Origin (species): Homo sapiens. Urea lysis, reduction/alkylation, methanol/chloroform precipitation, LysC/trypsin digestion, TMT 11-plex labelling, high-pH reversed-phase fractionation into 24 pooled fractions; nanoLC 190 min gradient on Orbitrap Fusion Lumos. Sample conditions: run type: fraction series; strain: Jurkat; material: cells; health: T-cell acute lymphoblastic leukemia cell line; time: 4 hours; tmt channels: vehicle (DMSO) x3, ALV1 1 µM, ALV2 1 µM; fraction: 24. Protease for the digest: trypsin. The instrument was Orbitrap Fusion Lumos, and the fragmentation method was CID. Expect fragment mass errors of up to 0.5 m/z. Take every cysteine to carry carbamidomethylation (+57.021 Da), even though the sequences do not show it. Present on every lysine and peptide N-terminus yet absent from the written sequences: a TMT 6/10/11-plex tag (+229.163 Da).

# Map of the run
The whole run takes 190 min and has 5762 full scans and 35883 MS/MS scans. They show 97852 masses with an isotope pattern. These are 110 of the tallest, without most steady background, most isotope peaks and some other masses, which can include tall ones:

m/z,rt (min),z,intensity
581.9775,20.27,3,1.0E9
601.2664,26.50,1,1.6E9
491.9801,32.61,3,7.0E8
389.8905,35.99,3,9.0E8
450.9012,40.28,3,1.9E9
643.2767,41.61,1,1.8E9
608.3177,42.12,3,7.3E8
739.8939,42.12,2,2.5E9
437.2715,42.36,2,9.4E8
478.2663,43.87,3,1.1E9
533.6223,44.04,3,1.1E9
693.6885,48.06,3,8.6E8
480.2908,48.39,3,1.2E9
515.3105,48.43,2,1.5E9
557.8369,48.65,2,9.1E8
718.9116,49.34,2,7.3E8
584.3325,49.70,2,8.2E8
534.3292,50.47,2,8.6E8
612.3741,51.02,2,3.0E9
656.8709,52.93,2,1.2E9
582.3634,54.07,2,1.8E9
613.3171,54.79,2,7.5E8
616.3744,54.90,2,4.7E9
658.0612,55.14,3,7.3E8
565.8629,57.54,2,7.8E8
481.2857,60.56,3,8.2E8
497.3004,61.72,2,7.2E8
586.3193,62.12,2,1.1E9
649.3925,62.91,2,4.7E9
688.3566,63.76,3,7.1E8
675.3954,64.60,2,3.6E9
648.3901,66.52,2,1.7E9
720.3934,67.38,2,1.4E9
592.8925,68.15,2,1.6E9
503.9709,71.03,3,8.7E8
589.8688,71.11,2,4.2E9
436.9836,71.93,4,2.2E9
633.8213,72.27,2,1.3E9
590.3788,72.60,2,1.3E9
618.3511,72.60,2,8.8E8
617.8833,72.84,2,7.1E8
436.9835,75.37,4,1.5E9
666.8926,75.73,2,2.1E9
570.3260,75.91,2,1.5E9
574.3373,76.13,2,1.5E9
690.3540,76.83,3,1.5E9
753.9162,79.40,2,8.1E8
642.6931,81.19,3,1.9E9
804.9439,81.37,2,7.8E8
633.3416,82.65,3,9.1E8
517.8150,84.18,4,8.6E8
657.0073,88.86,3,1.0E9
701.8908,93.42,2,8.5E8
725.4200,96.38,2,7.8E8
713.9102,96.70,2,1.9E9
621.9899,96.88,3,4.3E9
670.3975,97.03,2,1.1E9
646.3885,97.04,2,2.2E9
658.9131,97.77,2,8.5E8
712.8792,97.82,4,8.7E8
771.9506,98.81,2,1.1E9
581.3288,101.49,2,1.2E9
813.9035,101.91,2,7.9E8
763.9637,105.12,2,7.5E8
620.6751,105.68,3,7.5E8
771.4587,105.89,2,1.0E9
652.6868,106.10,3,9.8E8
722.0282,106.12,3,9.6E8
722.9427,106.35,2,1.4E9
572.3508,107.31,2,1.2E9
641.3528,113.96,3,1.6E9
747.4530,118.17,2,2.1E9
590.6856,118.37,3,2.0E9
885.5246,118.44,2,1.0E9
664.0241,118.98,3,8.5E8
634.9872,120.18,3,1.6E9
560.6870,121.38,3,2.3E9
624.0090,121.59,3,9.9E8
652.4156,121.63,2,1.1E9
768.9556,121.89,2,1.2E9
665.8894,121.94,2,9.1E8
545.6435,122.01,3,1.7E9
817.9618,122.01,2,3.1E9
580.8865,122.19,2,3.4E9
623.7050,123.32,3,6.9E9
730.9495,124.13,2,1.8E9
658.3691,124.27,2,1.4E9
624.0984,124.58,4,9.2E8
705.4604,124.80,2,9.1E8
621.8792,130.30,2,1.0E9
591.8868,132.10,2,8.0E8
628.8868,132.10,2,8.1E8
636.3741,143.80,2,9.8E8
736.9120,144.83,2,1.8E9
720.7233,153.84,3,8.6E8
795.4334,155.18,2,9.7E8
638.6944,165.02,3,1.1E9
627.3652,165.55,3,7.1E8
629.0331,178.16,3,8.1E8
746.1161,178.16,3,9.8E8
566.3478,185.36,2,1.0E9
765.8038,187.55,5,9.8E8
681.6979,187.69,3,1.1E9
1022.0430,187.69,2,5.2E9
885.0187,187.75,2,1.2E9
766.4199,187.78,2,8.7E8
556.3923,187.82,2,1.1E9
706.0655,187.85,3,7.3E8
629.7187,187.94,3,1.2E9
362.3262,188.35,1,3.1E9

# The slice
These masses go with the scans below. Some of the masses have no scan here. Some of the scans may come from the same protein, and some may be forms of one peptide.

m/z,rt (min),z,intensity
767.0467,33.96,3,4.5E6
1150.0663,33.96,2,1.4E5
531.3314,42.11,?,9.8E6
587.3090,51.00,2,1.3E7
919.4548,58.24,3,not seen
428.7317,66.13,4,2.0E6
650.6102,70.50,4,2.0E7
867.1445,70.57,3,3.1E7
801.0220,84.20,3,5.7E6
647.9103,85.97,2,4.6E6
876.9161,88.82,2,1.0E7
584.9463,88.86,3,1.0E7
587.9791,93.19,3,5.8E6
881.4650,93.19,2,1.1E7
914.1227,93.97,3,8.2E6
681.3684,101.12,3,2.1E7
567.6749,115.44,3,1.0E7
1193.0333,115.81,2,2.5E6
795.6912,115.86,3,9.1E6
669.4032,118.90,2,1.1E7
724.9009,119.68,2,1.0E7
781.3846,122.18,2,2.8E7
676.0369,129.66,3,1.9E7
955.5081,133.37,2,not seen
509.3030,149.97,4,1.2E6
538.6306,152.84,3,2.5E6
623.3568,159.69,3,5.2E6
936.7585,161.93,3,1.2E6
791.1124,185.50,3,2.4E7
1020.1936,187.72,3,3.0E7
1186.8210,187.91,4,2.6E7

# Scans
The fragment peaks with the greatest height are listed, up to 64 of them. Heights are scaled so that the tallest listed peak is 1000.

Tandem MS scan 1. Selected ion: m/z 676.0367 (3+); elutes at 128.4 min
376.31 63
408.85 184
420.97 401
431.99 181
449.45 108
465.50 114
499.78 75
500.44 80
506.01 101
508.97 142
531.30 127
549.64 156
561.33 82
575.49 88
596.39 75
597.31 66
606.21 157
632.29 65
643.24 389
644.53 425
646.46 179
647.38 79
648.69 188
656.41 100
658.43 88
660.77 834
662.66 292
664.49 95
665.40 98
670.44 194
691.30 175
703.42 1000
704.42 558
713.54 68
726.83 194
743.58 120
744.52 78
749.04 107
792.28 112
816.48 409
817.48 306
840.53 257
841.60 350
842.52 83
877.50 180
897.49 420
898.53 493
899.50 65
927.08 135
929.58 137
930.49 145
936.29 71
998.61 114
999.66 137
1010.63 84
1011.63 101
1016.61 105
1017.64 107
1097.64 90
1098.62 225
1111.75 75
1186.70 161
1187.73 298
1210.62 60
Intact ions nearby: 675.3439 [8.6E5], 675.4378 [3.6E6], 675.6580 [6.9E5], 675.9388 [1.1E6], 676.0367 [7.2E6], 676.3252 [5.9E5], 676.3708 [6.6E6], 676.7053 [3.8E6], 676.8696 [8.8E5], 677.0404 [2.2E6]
Interpreted peaks:
- 420.97: y8^2
- 449.45: y9^2
- 506.01: y10^2
- 531.30: b3
- 549.64: y11^2
- 575.49: y5
- 606.21: y12^2
- 632.29: b4
- 646.46: y6
- 647.38: y6 iso1
- 662.66: y13^2 or b11^2
- 703.42: y7 or b5
- 792.28: b14^2
- 816.48: b6
- 840.53: y8
- 841.60: b15^2
- 897.49: y9
- 929.58: b7
- 998.61: b8-H2O
- 1010.63: y10
- 1016.61: b8
- 1097.64: y11
- 1111.75: b9-H2O
- 1186.70: b10
- 1210.62: y12
What it could be:
#1 EGDTAILSLGHGAMVAVR, probability 99%

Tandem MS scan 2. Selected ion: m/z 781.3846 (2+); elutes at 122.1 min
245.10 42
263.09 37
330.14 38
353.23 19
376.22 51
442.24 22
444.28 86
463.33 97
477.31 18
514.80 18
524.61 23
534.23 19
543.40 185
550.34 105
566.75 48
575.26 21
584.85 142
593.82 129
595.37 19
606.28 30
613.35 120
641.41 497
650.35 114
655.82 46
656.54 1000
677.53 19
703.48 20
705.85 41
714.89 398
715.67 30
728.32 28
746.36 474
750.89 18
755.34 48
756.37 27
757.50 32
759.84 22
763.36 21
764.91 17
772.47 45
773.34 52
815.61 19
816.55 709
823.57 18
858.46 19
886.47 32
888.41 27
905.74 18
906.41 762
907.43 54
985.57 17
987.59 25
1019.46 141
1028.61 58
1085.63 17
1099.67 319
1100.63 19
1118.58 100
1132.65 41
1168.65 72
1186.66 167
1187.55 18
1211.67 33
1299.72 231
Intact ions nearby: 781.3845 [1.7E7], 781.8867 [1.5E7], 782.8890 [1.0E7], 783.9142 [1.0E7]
Interpreted peaks:
- 245.10: y2-H2O
- 263.09: y2
- 376.22: y3
- 444.28: b2
- 463.33: y4
- 543.40: b3
- 656.54: b4
- 728.32: y7-H2O
- 746.36: y7
- 772.47: prec-H2O^2
- 816.55: b5
- 888.41: y8-H2O
- 906.41: y8
- 907.43: y8 iso1
- 1019.46: y9
- 1028.61: b7
- 1099.67: b8
- 1118.58: y10
- 1168.65: b9-H2O
- 1186.66: b9
- 1187.55: b9 iso1
- 1299.72: b10
What it could be:
#1 DVVICPDASLED, probability 99%

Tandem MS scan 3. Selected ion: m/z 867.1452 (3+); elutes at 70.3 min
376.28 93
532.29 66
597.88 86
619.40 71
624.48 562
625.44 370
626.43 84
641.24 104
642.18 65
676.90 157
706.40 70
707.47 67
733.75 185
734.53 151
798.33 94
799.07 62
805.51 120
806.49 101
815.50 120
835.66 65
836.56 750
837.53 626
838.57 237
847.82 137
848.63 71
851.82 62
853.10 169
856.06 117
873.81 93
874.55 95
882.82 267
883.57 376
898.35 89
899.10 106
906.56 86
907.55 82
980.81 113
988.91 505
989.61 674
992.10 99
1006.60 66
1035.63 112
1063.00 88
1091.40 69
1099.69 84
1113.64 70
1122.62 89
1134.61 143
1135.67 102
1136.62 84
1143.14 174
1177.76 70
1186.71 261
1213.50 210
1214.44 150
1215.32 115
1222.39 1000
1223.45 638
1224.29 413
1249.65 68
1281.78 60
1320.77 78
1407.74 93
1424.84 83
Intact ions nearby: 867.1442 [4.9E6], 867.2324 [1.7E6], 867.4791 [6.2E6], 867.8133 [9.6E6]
Interpreted peaks:
- 376.28: y1 or a2
- 532.29: b3
- 619.40: b4
- 624.48: y3
- 641.24: y7^2
- 706.40: b5
- 733.75: y9^2
- 798.33: y10^2
- 805.51: b6
- 836.56: y5
- 847.82: y11^2
- 873.81: b13-H2O^2
- 882.82: b13^2
- 898.35: y12^2
- 906.56: b7
- 988.91: b15^2
- 1134.61: b9
- 1135.67: b9 iso1
What it could be:
#1 SSQSSVTVENASKPDFTK, probability 99%

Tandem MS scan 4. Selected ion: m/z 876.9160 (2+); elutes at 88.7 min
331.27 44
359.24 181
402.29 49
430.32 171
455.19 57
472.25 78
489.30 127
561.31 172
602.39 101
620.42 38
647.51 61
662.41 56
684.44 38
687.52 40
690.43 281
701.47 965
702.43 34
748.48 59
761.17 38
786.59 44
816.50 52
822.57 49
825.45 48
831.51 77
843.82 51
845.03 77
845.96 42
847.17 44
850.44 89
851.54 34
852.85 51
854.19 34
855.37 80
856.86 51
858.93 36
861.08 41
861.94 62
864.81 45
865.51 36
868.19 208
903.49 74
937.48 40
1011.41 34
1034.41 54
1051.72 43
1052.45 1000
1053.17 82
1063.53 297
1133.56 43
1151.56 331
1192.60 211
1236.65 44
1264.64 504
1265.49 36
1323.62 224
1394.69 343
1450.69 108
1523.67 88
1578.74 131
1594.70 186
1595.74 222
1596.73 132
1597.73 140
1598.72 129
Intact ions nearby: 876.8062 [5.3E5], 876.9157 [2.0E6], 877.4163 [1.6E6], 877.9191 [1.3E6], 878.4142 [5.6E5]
Interpreted peaks:
- 331.27: a1
- 359.24: b1
- 402.29: a2
- 430.32: b2
- 472.25: y3-NH3
- 489.30: y3
- 561.31: b3
- 602.39: y4
- 684.44: y5-NH3
- 690.43: b4
- 701.47: y5
- 702.43: y5 iso1
- 816.50: y6
- 822.57: a5
- 850.44: b5
- 851.54: b5 iso1
- 868.19: prec-H2O^2
- 903.49: y7
- 937.48: b6
- 1034.41: b7-H2O
- 1052.45: b7
- 1063.53: y8
- 1133.56: b8-H2O
- 1151.56: b8
- 1192.60: y9
- 1236.65: a9
- 1264.64: b9
- 1265.49: b9 iso1
- 1323.62: y10
- 1394.69: y11
- 1450.69: b10
- 1578.74: b11
What it could be:
#1 EAMECSDVIWQR, probability 99%

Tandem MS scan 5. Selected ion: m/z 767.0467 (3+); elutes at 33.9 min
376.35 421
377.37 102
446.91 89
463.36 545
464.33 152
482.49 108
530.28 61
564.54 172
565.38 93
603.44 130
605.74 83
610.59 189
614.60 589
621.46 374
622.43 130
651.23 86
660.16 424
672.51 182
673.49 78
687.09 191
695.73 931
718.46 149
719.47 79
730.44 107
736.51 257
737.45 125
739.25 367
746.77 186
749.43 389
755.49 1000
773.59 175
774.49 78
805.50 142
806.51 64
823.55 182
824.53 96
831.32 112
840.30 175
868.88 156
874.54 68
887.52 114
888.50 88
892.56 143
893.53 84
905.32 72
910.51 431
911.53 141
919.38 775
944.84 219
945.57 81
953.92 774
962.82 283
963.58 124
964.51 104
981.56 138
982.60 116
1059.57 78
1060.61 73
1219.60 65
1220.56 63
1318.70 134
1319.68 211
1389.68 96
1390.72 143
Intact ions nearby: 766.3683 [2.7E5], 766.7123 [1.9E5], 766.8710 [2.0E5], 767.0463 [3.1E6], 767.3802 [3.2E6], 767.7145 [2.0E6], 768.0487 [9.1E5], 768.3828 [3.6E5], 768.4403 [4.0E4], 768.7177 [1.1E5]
Interpreted peaks:
- 376.35: y1
- 377.37: y1 iso1
- 463.36: y2
- 464.33: y2 iso1
- 530.28: b8^2
- 564.54: y3
- 603.44: y4-H2O
- 610.59: b9^2
- 621.46: y4
- 622.43: y4 iso1
- 660.16: b10^2
- 672.51: b4
- 673.49: b4 iso1
- 695.73: b11^2
- 718.46: y5-H2O
- 736.51: y5
- 737.45: y5 iso1
- 739.25: b12^2
- 773.59: b5 or b13-H2O^2
- 805.50: y6-H2O or y14-H2O^2
- 823.55: y6
- 824.53: y6 iso1
- 840.30: b14^2
- 887.52: b6
- 892.56: y7-H2O
- 910.51: y7
- 911.53: y7 iso1
- 919.38: b16^2
- 962.82: b17^2 or y17-H2O^2
- 981.56: y8
- 1059.57: b8
- 1219.60: b9
- 1220.56: b9 iso1
- 1318.70: b10
- 1389.68: b11
What it could be:
#1 QSNLTNGDCVASSDGTSK, probability 99%

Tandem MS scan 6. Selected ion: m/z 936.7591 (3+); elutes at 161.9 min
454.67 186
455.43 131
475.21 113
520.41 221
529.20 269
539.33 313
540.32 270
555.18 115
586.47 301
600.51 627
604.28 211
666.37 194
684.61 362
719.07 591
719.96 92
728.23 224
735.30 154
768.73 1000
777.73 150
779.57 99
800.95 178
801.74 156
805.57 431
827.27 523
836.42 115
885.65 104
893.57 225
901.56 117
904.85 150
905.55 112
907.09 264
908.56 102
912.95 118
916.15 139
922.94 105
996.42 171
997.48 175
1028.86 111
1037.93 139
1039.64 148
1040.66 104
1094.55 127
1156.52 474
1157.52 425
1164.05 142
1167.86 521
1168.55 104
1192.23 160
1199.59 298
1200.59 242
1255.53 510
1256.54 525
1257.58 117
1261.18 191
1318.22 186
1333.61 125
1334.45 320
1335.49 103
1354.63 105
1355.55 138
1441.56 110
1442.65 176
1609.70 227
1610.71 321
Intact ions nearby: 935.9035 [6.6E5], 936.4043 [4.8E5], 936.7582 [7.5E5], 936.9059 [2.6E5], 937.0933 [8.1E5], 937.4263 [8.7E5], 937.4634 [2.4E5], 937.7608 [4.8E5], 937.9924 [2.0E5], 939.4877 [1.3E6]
Interpreted peaks:
- 454.67: b6^2
- 475.21: y3
- 520.41: b7^2
- 529.20: b3
- 600.51: b8^2
- 604.28: y4
- 666.37: b4
- 684.61: b10^2
- 719.07: b11-H2O^2
- 735.30: y5
- 777.73: b12^2
- 779.57: b5
- 805.57: y13^2
- 827.27: b13^2
- 836.42: y6
- 885.65: y14^2
- 907.09: b14^2
- 908.56: b6
- 996.42: y7
- 1039.64: b7
- 1040.66: b7 iso1
- 1156.52: y8
- 1157.52: y8 iso1
- 1167.86: b18^2
- 1199.59: b8
- 1200.59: b8 iso1
- 1255.53: y9
- 1354.63: y10
- 1441.56: y11
- 1609.70: y13
What it could be:
#1 VAEHLEMCPASVVCCTMEWNR, probability 99%

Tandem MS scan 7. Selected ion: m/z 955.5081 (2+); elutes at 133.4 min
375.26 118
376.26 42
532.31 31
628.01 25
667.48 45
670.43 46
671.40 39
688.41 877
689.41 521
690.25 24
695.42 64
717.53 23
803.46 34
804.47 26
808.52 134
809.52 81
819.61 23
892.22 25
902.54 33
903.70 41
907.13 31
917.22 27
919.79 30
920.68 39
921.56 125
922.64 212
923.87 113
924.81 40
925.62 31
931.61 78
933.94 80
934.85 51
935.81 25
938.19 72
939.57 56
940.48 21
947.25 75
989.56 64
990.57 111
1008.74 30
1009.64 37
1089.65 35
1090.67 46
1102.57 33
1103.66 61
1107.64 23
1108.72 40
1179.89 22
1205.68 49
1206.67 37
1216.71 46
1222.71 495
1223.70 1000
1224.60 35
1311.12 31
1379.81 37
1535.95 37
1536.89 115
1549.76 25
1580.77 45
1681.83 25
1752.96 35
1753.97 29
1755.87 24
Interpreted peaks:
- 375.26: y3
- 376.26: y3 iso1
- 532.31: b3
- 667.48: a4
- 670.43: y6-H2O
- 688.41: y6
- 695.42: b4
- 803.46: y7
- 808.52: b5
- 809.52: b5 iso1
- 902.54: y8
- 903.70: b6-H2O
- 921.56: b6
- 989.56: y9
- 990.57: b7-H2O
- 1008.74: b7
- 1089.65: b8-H2O
- 1090.67: b8-NH3
- 1102.57: y10
- 1107.64: b8
- 1205.68: b9-NH3
- 1206.67: b9-NH3 iso1
- 1222.71: b9
- 1535.95: b12
What it could be:
#1 TSNYLISVDPTDLSR, probability 99%

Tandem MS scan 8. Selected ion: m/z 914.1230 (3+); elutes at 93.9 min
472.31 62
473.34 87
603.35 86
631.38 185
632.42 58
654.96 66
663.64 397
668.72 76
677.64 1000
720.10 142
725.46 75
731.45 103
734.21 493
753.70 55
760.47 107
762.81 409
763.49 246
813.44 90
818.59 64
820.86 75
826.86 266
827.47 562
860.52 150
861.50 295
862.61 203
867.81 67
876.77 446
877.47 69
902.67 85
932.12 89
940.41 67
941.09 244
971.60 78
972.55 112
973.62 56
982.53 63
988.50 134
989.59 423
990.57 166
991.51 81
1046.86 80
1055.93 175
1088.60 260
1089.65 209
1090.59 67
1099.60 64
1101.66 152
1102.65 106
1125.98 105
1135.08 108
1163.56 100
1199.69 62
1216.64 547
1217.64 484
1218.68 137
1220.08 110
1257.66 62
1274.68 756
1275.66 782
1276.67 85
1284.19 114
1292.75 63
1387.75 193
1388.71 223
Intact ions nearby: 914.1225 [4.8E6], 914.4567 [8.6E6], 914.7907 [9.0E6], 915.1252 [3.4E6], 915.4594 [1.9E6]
Interpreted peaks:
- 472.31: b2
- 473.34: y4
- 603.35: b3
- 631.38: y6
- 632.42: y6 iso1
- 677.64: b9^2
- 731.45: b4
- 734.21: b10^2
- 760.47: y7
- 762.81: y14^2 or b11^2
- 826.86: b12^2
- 860.52: b5
- 861.50: y8
- 862.61: y8 iso1
- 876.77: b13^2 or y16^2
- 940.41: b14^2
- 972.55: y9-NH3
- 973.62: y9-NH3 iso1
- 988.50: b6
- 989.59: y9
- 990.57: y9 iso1
- 1055.93: b16^2
- 1088.60: y10
- 1089.65: y10 iso1
- 1101.66: b7
- 1102.65: b7 iso1
- 1216.64: b8
- 1220.08: b20^2
- 1257.66: y12-NH3
- 1274.68: y12
- 1387.75: y13
What it could be:
#1 NQMQEQLDHLGEVQTESAGIQR, probability 99%

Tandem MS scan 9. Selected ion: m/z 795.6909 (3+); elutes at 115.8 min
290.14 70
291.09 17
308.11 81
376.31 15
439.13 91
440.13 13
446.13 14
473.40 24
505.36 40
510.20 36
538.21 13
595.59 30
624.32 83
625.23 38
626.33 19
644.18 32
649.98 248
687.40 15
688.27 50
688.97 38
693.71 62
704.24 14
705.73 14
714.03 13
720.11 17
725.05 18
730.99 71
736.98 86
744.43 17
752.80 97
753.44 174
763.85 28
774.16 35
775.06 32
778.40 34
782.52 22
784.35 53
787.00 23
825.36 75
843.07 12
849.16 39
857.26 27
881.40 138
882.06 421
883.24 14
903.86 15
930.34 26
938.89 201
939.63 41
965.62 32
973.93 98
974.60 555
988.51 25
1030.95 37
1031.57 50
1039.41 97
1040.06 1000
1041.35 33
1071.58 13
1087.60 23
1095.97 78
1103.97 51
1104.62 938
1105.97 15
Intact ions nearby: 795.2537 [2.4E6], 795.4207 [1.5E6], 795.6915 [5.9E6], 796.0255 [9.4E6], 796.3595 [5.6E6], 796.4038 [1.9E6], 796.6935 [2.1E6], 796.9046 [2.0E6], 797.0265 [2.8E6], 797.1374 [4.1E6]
Interpreted peaks:
- 290.14: y2-H2O
- 308.11: y2
- 439.13: y3
- 440.13: y3 iso1
- 510.20: y4
- 624.32: y5
- 625.23: y5 iso1
- 752.80: b8^2
- 782.52: b3-NH3
- 881.40: y8
- 938.89: b12^2
- 973.93: b13^2
- 1039.41: b14^2
- 1103.97: b15^2
What it could be:
#1 KPDCDDWESGLNAMEC, probability 99%

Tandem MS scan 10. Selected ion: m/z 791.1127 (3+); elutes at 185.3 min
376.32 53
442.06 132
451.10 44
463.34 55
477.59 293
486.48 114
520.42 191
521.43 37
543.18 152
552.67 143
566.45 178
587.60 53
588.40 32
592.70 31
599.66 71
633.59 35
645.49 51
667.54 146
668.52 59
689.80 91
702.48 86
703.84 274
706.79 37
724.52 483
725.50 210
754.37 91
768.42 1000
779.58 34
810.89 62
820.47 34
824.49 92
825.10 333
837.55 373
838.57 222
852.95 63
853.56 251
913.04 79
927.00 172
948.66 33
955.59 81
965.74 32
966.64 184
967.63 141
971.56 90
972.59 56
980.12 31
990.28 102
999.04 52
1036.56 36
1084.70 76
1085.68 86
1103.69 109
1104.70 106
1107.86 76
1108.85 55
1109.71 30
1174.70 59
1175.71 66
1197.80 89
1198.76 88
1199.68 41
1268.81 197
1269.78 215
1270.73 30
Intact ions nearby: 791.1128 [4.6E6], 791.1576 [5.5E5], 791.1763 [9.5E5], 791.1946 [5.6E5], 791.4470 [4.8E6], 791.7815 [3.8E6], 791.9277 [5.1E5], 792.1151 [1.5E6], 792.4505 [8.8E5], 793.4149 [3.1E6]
Interpreted peaks:
- 376.32: y1
- 463.34: y2
- 486.48: b8^2
- 520.42: y3
- 521.43: y3 iso1
- 543.18: b9^2
- 552.67: y8^2
- 599.66: b10^2
- 645.49: b4
- 667.54: y4
- 668.52: y4 iso1
- 702.48: b5
- 703.84: b12^2
- 724.52: y5
- 725.50: y5 iso1
- 768.42: b13^2
- 824.49: b14^2
- 837.55: y6
- 838.57: y6 iso1
- 852.95: b15^2
- 948.66: y7-H2O
- 966.64: y7
- 967.63: y7 iso1
- 971.56: b8
- 972.59: b8 iso1
- 1084.70: b9
- 1085.68: y8-H2O
- 1103.69: y8
- 1174.70: y9
- 1197.80: b10
- 1268.81: b11
- 1269.78: y10-H2O
What it could be:
#1 AICAGPTALLAHEIGFGSK, probability 99%

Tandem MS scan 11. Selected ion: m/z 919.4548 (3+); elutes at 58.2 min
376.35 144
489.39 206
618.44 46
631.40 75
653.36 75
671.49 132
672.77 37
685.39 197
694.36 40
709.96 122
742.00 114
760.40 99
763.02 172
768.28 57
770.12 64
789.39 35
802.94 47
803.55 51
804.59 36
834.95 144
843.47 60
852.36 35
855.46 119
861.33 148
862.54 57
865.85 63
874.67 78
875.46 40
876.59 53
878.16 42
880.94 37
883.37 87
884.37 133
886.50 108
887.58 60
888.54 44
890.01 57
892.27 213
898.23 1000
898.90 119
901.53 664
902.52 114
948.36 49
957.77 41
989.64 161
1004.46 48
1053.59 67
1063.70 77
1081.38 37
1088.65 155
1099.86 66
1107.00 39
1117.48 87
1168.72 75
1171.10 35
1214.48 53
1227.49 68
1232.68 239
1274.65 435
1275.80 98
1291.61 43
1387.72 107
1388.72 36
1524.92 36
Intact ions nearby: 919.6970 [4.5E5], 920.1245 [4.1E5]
Relative to scan 8, this peptide measures about 16.00 Da heavier. Shared peaks include scan 8's y6, y7, y8, y9, y10, y12 and y13. Moved by the same mass, divided by the ion's charge: that scan's b5 to 876.59, b6 to 1004.46, b7 to 1117.48, b8 to 1232.68, b10^2 to 742.00.
Interpreted peaks:
- 631.40: y6
- 685.39: b9^2 or y13-H2O^2
- 694.36: y13^2
- 742.00: b10^2
- 760.40: y7
- 763.02: y14^2
- 834.95: b12^2
- 843.47: y8-H2O
- 861.33: y8
- 876.59: b5
- 884.37: b13^2
- 989.64: y9
- 1004.46: b6
- 1063.70: b16^2
- 1088.65: y10
- 1107.00: b17^2
- 1117.48: b7
- 1171.10: b19^2
- 1214.48: b8-H2O
- 1232.68: b8
- 1274.65: y12
- 1275.80: y12 iso1
- 1291.61: b21^2
- 1387.72: y13
- 1388.72: y13 iso1
- 1524.92: y14
What it could be:
#1 NQM[Oxidation]QEQLDHLGEVQTESAGIQR, probability 99%

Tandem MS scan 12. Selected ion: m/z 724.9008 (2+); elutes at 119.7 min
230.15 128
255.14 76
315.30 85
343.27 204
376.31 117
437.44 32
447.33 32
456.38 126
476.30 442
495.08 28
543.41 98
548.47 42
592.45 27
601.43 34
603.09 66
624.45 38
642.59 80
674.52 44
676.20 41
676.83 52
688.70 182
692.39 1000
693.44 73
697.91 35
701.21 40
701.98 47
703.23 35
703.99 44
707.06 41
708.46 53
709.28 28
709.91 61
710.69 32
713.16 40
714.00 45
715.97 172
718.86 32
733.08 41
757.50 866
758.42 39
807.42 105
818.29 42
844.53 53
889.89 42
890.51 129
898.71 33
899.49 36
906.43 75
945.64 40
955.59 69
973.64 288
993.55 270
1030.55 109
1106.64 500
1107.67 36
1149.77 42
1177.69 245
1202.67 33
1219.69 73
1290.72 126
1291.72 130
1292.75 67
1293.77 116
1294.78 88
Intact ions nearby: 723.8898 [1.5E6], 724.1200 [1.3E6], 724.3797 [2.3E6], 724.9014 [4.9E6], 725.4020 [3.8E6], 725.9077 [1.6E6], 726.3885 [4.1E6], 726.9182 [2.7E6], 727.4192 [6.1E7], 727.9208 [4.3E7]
Interpreted peaks:
- 255.14: y2-NH3
- 315.30: a1
- 343.27: b1
- 456.38: b2
- 476.30: y4
- 543.41: b3
- 624.45: b4-H2O
- 642.59: b4
- 692.39: y6
- 693.44: y6 iso1
- 715.97: prec-H2O^2
- 757.50: b5
- 758.42: b5 iso1
- 807.42: y7
- 844.53: b6
- 906.43: y8
- 945.64: a7
- 955.59: b7-H2O
- 973.64: b7
- 993.55: y9
- 1030.55: b8
- 1106.64: y10
- 1107.67: y10 iso1
- 1149.77: a9
- 1177.69: b9
What it could be:
#1 ILSVDSEGFPR, probability 99%

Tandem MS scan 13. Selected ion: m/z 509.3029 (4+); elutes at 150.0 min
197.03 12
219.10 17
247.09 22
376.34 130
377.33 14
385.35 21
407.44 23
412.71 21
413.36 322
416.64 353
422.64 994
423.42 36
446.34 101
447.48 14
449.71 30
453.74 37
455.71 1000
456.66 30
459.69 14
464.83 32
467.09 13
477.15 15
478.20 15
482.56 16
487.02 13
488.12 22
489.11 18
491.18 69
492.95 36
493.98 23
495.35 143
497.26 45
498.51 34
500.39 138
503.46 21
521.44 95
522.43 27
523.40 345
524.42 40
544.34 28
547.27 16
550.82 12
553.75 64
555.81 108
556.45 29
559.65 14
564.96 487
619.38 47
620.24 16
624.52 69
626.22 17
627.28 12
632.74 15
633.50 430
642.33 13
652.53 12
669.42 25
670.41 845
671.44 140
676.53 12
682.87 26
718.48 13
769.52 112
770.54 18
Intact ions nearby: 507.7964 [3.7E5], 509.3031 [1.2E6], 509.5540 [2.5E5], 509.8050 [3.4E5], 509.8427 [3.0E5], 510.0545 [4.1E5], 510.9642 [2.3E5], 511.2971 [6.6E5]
Interpreted peaks:
- 376.34: y1
- 377.33: y1 iso1
- 422.64: b10^3
- 455.71: b11^3 or b7-H2O^2
- 464.83: b7^2
- 521.44: b8^2
- 523.40: y2
- 524.42: y2 iso1
- 555.81: b9-H2O^2
- 564.96: b9^2
- 633.50: b10^2
- 670.41: y3
- 671.44: y3 iso1
- 682.87: b11^2
- 769.52: y4
- 770.54: y4 iso1
What it could be:
#1 RPSASSLLSHVFFK, probability 99%

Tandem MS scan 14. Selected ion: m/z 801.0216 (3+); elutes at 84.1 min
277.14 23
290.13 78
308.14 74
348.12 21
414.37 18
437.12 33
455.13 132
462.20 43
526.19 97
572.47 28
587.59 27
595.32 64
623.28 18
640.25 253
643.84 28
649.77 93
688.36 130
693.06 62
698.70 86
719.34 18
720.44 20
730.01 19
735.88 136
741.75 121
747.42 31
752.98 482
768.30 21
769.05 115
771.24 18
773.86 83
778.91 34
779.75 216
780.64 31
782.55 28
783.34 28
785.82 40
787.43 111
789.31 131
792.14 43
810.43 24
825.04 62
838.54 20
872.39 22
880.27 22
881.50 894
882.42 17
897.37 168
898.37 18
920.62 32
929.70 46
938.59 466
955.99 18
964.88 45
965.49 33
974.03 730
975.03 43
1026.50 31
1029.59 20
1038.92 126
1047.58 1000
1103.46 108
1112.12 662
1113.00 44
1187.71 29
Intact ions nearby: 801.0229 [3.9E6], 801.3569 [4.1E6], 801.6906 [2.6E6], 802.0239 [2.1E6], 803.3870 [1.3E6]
Relative to scan 9, the neutral mass is about 15.99 Da heavier. The peaks in common include that scan's b8^2, b12^2, b13^2 and y2. Moved by the same mass, divided by the ion's charge: that scan's b14^2 to 1047.58, b15^2 to 1112.12, y3 to 455.13, y4 to 526.19, y5 to 640.25.
Interpreted peaks:
- 290.13: y2-H2O
- 308.14: y2
- 437.12: y3-H2O
- 455.13: y3
- 526.19: y4
- 587.59: b1
- 595.32: b6^2
- 640.25: y5
- 688.36: b7^2
- 752.98: b8^2
- 782.55: b3-NH3
- 787.43: b9-H2O^2
- 810.43: y7
- 825.04: b10^2
- 881.50: b11^2
- 897.37: y8
- 898.37: y8 iso1
- 938.59: b12^2
- 974.03: b13^2
- 1026.50: y9
- 1038.92: b14-H2O^2 or b14-NH3^2
- 1047.58: b14^2
- 1103.46: b15-H2O^2 or b15-NH3^2
- 1112.12: b15^2
What it could be:
#1 KPDCDDWESGLNAM[Oxidation]EC, probability 99%

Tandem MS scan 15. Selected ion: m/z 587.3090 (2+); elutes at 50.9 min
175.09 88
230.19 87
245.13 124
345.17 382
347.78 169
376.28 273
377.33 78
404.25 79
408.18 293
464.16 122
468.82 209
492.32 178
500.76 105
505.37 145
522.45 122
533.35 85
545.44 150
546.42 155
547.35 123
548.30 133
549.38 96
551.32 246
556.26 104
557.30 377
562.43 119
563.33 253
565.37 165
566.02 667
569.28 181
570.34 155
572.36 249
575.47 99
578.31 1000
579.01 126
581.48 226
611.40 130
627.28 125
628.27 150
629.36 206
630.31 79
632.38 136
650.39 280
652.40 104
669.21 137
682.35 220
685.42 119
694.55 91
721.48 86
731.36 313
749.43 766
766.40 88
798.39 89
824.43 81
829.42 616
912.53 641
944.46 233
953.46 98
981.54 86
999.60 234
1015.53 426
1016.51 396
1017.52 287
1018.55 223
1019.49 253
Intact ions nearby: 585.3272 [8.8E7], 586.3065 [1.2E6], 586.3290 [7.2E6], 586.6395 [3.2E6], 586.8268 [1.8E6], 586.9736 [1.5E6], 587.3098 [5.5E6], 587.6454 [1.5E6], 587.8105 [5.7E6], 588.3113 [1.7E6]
Interpreted peaks:
- 175.09: y1
- 245.13: y2-NH3
- 345.17: b1
- 408.18: y3-NH3
- 492.32: b2
- 563.33: b3
- 578.31: prec-H2O^2
- 611.40: y5
- 632.38: b4-H2O
- 650.39: b4
- 682.35: y6
- 721.48: a5
- 731.36: b5-H2O
- 749.43: b5
- 829.42: y7
- 912.53: b6
- 981.54: b7-H2O
- 999.60: b7
What it could be:
#1 DFASVYSR, probability 99%

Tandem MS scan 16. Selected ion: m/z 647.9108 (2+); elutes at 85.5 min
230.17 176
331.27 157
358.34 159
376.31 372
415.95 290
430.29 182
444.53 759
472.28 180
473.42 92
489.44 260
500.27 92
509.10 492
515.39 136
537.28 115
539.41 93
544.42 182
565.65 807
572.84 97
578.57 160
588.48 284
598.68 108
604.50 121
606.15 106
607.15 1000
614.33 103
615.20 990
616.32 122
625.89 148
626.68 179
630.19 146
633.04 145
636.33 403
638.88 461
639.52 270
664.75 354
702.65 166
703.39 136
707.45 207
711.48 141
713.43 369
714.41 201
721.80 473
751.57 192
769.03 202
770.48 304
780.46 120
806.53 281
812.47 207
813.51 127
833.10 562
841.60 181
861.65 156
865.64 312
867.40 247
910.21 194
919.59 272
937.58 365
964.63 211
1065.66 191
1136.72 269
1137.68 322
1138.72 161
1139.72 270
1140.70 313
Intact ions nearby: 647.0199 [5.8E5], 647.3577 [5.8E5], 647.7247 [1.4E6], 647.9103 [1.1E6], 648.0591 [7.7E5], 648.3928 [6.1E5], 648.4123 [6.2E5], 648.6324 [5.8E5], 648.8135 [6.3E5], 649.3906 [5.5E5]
Interpreted peaks:
- 331.27: b1
- 358.34: y1-H2O
- 376.31: y1
- 430.29: b2
- 489.44: y2
- 544.42: b3
- 588.48: y3
- 638.88: prec-H2O^2
- 707.45: b4
- 751.57: y4
- 806.53: b5
- 865.64: y5
- 919.59: b6
- 964.63: y6
What it could be:
#1 TVNYVLK, probability 99%

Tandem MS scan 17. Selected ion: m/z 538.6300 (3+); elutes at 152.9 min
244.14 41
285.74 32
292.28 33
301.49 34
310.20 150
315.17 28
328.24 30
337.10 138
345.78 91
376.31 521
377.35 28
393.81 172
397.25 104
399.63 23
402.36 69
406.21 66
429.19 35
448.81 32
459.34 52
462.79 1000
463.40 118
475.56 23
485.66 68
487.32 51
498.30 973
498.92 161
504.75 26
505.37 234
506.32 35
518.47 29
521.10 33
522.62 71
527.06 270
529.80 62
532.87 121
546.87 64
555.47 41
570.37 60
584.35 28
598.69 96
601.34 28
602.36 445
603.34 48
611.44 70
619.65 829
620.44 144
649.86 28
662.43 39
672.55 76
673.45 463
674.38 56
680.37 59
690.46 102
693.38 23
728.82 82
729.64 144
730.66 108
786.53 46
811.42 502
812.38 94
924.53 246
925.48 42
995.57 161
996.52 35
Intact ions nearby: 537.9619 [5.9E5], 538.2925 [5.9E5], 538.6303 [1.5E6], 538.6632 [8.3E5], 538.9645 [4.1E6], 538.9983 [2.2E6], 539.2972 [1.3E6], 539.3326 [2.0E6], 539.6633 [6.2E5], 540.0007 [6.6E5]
Interpreted peaks:
- 310.20: y3^2
- 345.78: y4^2
- 376.31: y1
- 377.35: y1 iso1
- 397.25: b4-H2O^2
- 402.36: y5^2
- 406.21: b4^2
- 462.79: b5^2
- 487.32: y2-H2O
- 498.30: b6^2
- 505.37: y2
- 506.32: y2 iso1
- 518.47: y7^2
- 532.87: prec-H2O^3
- 555.47: b7^2
- 602.36: y3-NH3
- 603.34: y3-NH3 iso1
- 619.65: b8^2 or y3
- 662.43: b3-H2O
- 673.45: y4-NH3
- 674.38: y4-NH3 iso1
- 680.37: b3
- 690.46: y4
- 786.53: y5-NH3
- 811.42: b4
- 812.38: b4 iso1
- 924.53: b5
- 925.48: b5 iso1
- 995.57: b6
- 996.52: b6 iso1
What it could be:
#1 WYTMLANEK, probability 99%

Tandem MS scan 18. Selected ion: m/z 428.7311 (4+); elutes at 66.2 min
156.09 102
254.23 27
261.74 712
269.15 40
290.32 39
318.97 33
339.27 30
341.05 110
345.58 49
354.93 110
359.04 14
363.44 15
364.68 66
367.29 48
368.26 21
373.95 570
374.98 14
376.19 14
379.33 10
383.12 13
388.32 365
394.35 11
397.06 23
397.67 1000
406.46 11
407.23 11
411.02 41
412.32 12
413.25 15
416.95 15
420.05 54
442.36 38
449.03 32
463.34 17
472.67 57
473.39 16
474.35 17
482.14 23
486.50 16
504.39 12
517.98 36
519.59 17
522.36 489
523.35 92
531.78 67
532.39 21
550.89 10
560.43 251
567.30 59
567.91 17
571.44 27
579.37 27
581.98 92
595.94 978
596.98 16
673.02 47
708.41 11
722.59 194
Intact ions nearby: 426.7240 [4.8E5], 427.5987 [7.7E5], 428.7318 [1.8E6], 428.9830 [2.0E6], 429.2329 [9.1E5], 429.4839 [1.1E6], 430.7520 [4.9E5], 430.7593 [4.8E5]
Interpreted peaks:
- 156.09: y1
- 261.74: y5^2
- 269.15: y2
- 290.32: b3^2
- 354.93: b6^3
- 373.95: b7^3
- 397.67: b8^3
- 442.36: b2
- 522.36: y5
- 523.35: y5 iso1
- 531.78: b6^2
- 560.43: b7^2
- 567.30: y10^2
- 579.37: b3
- 595.94: b8^2
- 673.02: b10^2
- 722.59: b11^2
What it could be:
#1 LVHWCHGAPGVIH, probability 99%

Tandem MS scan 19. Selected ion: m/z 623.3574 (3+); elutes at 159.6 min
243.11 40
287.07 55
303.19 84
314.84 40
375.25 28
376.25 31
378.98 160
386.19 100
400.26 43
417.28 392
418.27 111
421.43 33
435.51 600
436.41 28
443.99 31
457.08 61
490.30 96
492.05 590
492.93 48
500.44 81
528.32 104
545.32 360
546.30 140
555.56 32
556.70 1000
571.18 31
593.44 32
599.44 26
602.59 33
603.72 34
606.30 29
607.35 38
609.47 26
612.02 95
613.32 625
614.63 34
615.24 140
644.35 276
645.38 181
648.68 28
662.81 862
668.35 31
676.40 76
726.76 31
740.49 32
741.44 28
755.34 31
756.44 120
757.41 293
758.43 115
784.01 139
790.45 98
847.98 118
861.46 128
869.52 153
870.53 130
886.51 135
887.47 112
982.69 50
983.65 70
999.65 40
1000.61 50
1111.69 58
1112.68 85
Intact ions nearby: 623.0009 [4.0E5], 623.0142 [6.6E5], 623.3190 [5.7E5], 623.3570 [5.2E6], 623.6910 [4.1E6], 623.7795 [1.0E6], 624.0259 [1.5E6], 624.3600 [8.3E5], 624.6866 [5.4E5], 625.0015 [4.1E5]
Interpreted peaks:
- 303.19: y2
- 400.26: y3-NH3
- 417.28: y3
- 418.27: y3 iso1
- 435.51: b6^2 or y7-NH3^2
- 443.99: y7^2
- 492.05: b7^2
- 500.44: y8^2 or b3
- 528.32: y4-NH3
- 545.32: y4
- 546.30: y4 iso1
- 556.70: y9^2 or b8^2
- 612.02: y10-H2O^2
- 613.32: b9^2
- 644.35: y5
- 662.81: b10^2
- 740.49: y6-NH3
- 756.44: b5
- 757.41: y6
- 758.43: y6 iso1
- 869.52: b6
- 886.51: y7
- 982.69: b7
- 999.65: y8
- 1111.69: b8
- 1112.68: y9
What it could be:
#1 QAAQQLLEIVQNQR, probability 99%

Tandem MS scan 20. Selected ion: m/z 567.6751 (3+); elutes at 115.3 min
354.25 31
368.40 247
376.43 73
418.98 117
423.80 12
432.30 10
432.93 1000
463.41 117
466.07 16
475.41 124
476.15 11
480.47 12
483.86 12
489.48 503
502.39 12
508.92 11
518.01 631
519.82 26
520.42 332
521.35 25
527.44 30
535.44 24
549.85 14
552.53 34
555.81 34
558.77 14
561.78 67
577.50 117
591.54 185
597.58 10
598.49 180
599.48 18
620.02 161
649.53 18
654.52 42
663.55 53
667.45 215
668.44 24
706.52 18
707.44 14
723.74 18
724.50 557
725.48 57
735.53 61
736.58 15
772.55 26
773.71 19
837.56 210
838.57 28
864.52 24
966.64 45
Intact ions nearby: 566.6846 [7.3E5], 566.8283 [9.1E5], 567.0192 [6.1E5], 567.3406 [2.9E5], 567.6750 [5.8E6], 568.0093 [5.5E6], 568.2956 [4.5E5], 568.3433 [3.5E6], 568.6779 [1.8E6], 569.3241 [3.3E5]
Relative to scan 10, this peptide measures about 670.31 Da lighter. Recurring here: that scan's y1, y2, y3, y4, y5, y6, y7 and y8^2. Shifted by that mass, divided by the ion's charge: scan 10's b10 to 527.44 (b3 here), b11 to 598.49 (b4 here), b12^2 to 368.40 (b5^2 here), b13^2 to 432.93 (b6^2 here), b14^2 to 489.48 (b7^2 here).
Interpreted peaks:
- 368.40: b5^2
- 376.43: y1
- 432.93: b6^2
- 463.41: y2
- 489.48: b7^2
- 518.01: b8^2
- 520.42: y3
- 521.35: y3 iso1
- 527.44: b3
- 552.53: y8^2
- 561.78: prec-H2O^3
- 591.54: b9^2
- 598.49: b4
- 599.48: b4 iso1
- 620.02: b10^2
- 654.52: b11-H2O^2
- 663.55: b11^2
- 667.45: y4
- 668.44: y4 iso1
- 724.50: y5
- 725.48: y5 iso1
- 735.53: b5
- 736.58: b5 iso1
- 837.56: y6
- 838.57: y6 iso1
- 864.52: b6
- 966.64: y7
What it could be:
#1 ALLAHEIGFGSK, probability 99%

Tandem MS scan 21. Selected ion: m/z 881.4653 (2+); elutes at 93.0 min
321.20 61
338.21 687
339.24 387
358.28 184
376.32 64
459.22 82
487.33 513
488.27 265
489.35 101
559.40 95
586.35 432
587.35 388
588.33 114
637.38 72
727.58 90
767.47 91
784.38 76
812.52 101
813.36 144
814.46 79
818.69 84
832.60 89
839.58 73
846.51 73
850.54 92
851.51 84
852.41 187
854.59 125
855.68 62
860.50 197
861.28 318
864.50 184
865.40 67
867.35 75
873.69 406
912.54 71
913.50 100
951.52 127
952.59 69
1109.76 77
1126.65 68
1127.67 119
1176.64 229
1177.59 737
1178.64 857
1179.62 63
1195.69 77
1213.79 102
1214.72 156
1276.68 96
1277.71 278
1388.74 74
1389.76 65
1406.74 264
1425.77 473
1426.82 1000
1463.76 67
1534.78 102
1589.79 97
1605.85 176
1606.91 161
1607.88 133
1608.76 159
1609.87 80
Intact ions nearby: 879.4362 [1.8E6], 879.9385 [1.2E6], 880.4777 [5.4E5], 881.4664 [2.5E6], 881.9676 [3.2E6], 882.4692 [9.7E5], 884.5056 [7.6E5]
Interpreted peaks:
- 321.20: y2-NH3
- 338.21: y2
- 358.28: b1
- 459.22: a2
- 487.33: b2
- 586.35: b3
- 637.38: y5
- 784.38: a5
- 812.52: b5
- 851.51: y7
- 1176.64: y10
- 1195.69: b9-NH3
- 1406.74: b11-H2O
What it could be:
#1 QEVPEVTLSPDYR, probability 99%

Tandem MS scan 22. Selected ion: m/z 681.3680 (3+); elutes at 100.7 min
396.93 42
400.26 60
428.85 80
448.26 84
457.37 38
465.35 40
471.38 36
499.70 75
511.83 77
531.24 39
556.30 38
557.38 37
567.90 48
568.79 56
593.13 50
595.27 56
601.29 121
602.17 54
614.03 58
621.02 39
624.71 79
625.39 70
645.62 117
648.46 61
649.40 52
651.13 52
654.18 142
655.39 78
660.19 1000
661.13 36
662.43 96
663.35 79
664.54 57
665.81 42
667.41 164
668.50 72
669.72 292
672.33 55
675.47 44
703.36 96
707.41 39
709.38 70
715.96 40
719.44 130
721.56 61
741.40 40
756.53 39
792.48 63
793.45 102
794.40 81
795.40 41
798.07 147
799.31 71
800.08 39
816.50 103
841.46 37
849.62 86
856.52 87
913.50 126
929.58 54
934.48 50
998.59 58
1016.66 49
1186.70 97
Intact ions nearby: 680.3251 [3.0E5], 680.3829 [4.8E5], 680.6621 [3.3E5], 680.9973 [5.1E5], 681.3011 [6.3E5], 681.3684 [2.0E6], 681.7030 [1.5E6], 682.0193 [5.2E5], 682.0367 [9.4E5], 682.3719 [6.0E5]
Against scan 1, the neutral mass is about 15.99 Da heavier. Shared peaks include scan 1's b3, b6, b7, b8 and b10. Shifted by that mass, divided by the ion's charge: that scan's b15^2 to 849.62, y6 to 662.43, y8 to 856.52, y8^2 to 428.85, y9 to 913.50.
Interpreted peaks:
- 428.85: y8^2
- 457.37: y9^2
- 531.24: b3
- 614.03: y12^2
- 662.43: y6
- 703.36: b5
- 719.44: y7
- 756.53: y15^2
- 816.50: b6
- 849.62: b15^2
- 856.52: y8
- 913.50: y9
- 929.58: b7
- 998.59: b8-H2O
- 1016.66: b8
- 1186.70: b10
What it could be:
#1 EGDTAILSLGHGAM[Oxidation]VAVR, probability 99%

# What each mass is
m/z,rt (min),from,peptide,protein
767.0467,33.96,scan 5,QSNLTNGDCVASSDGTSK,FBXO30
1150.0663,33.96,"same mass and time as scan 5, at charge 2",QSNLTNGDCVASSDGTSK,FBXO30
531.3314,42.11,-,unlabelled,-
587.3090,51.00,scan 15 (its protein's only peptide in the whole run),DFASVYSR,SGSM3 (rests on one peptide)
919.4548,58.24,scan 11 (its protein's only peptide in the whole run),NQM[Oxidation]QEQLDHLGEVQTESAGIQR,PLEKHA5 (rests on one peptide)
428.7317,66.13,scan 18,LVHWCHGAPGVIH,LANCL2
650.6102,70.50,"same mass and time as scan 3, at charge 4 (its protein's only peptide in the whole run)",SSQSSVTVENASKPDFTK,ZNF280C (rests on one peptide)
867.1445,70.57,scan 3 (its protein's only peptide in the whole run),SSQSSVTVENASKPDFTK,ZNF280C (rests on one peptide)
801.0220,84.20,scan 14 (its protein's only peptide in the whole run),KPDCDDWESGLNAM[Oxidation]EC,FTH1 (rests on one peptide)
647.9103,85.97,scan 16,TVNYVLK,PLEKHG4
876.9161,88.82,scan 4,EAMECSDVIWQR,LANCL2
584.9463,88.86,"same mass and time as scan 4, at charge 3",EAMECSDVIWQR,LANCL2
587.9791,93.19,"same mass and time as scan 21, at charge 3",QEVPEVTLSPDYR,PLEKHG4
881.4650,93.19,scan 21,QEVPEVTLSPDYR,PLEKHG4
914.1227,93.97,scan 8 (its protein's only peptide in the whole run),NQMQEQLDHLGEVQTESAGIQR,PLEKHA5 (rests on one peptide)
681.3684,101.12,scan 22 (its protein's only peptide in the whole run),EGDTAILSLGHGAM[Oxidation]VAVR,TRMT61A (rests on one peptide)
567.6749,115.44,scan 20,ALLAHEIGFGSK,PARK7
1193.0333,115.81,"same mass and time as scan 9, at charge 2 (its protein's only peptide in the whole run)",KPDCDDWESGLNAMEC,FTH1 (rests on one peptide)
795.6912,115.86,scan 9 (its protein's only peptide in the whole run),KPDCDDWESGLNAMEC,FTH1 (rests on one peptide)
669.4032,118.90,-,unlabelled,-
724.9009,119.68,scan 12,ILSVDSEGFPR,BRAT1
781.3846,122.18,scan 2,DVVICPDASLED,PARK7
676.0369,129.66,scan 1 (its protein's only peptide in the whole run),EGDTAILSLGHGAMVAVR,TRMT61A (rests on one peptide)
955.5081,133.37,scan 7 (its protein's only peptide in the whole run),TSNYLISVDPTDLSR,TUB (rests on one peptide)
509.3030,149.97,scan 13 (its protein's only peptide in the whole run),RPSASSLLSHVFFK,STRADB (rests on one peptide)
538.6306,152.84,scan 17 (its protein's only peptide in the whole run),WYTMLANEK,SPRYD4 (rests on one peptide)
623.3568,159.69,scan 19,QAAQQLLEIVQNQR,DPH5
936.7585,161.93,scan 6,VAEHLEMCPASVVCCTMEWNR,FBXO30
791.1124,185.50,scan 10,AICAGPTALLAHEIGFGSK,PARK7
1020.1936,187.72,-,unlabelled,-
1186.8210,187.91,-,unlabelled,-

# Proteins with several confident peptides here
- Scans 2, 10 and 20: 3 peptides of Parkinson disease protein 7 (PARK7, Q99497). These scans cover residues 49-60 and 104-122 of its 189 residues.
- Scans 4 and 18: 2 peptides of LanC-like protein 2 (LANCL2, Q9NS86). These scans cover residues 317-329 and 346-357 of its 450 residues.
- Scans 5 and 6: 2 peptides of F-box only protein 30 (FBXO30, Q8TB52). These scans cover residues 76-96 and 309-326 of its 745 residues.
- Scans 16 and 21: 2 peptides of Puratrophin-1 (PLEKHG4, Q58EX7). These scans cover residues 406-418 and 1065-1071 of its 1191 residues.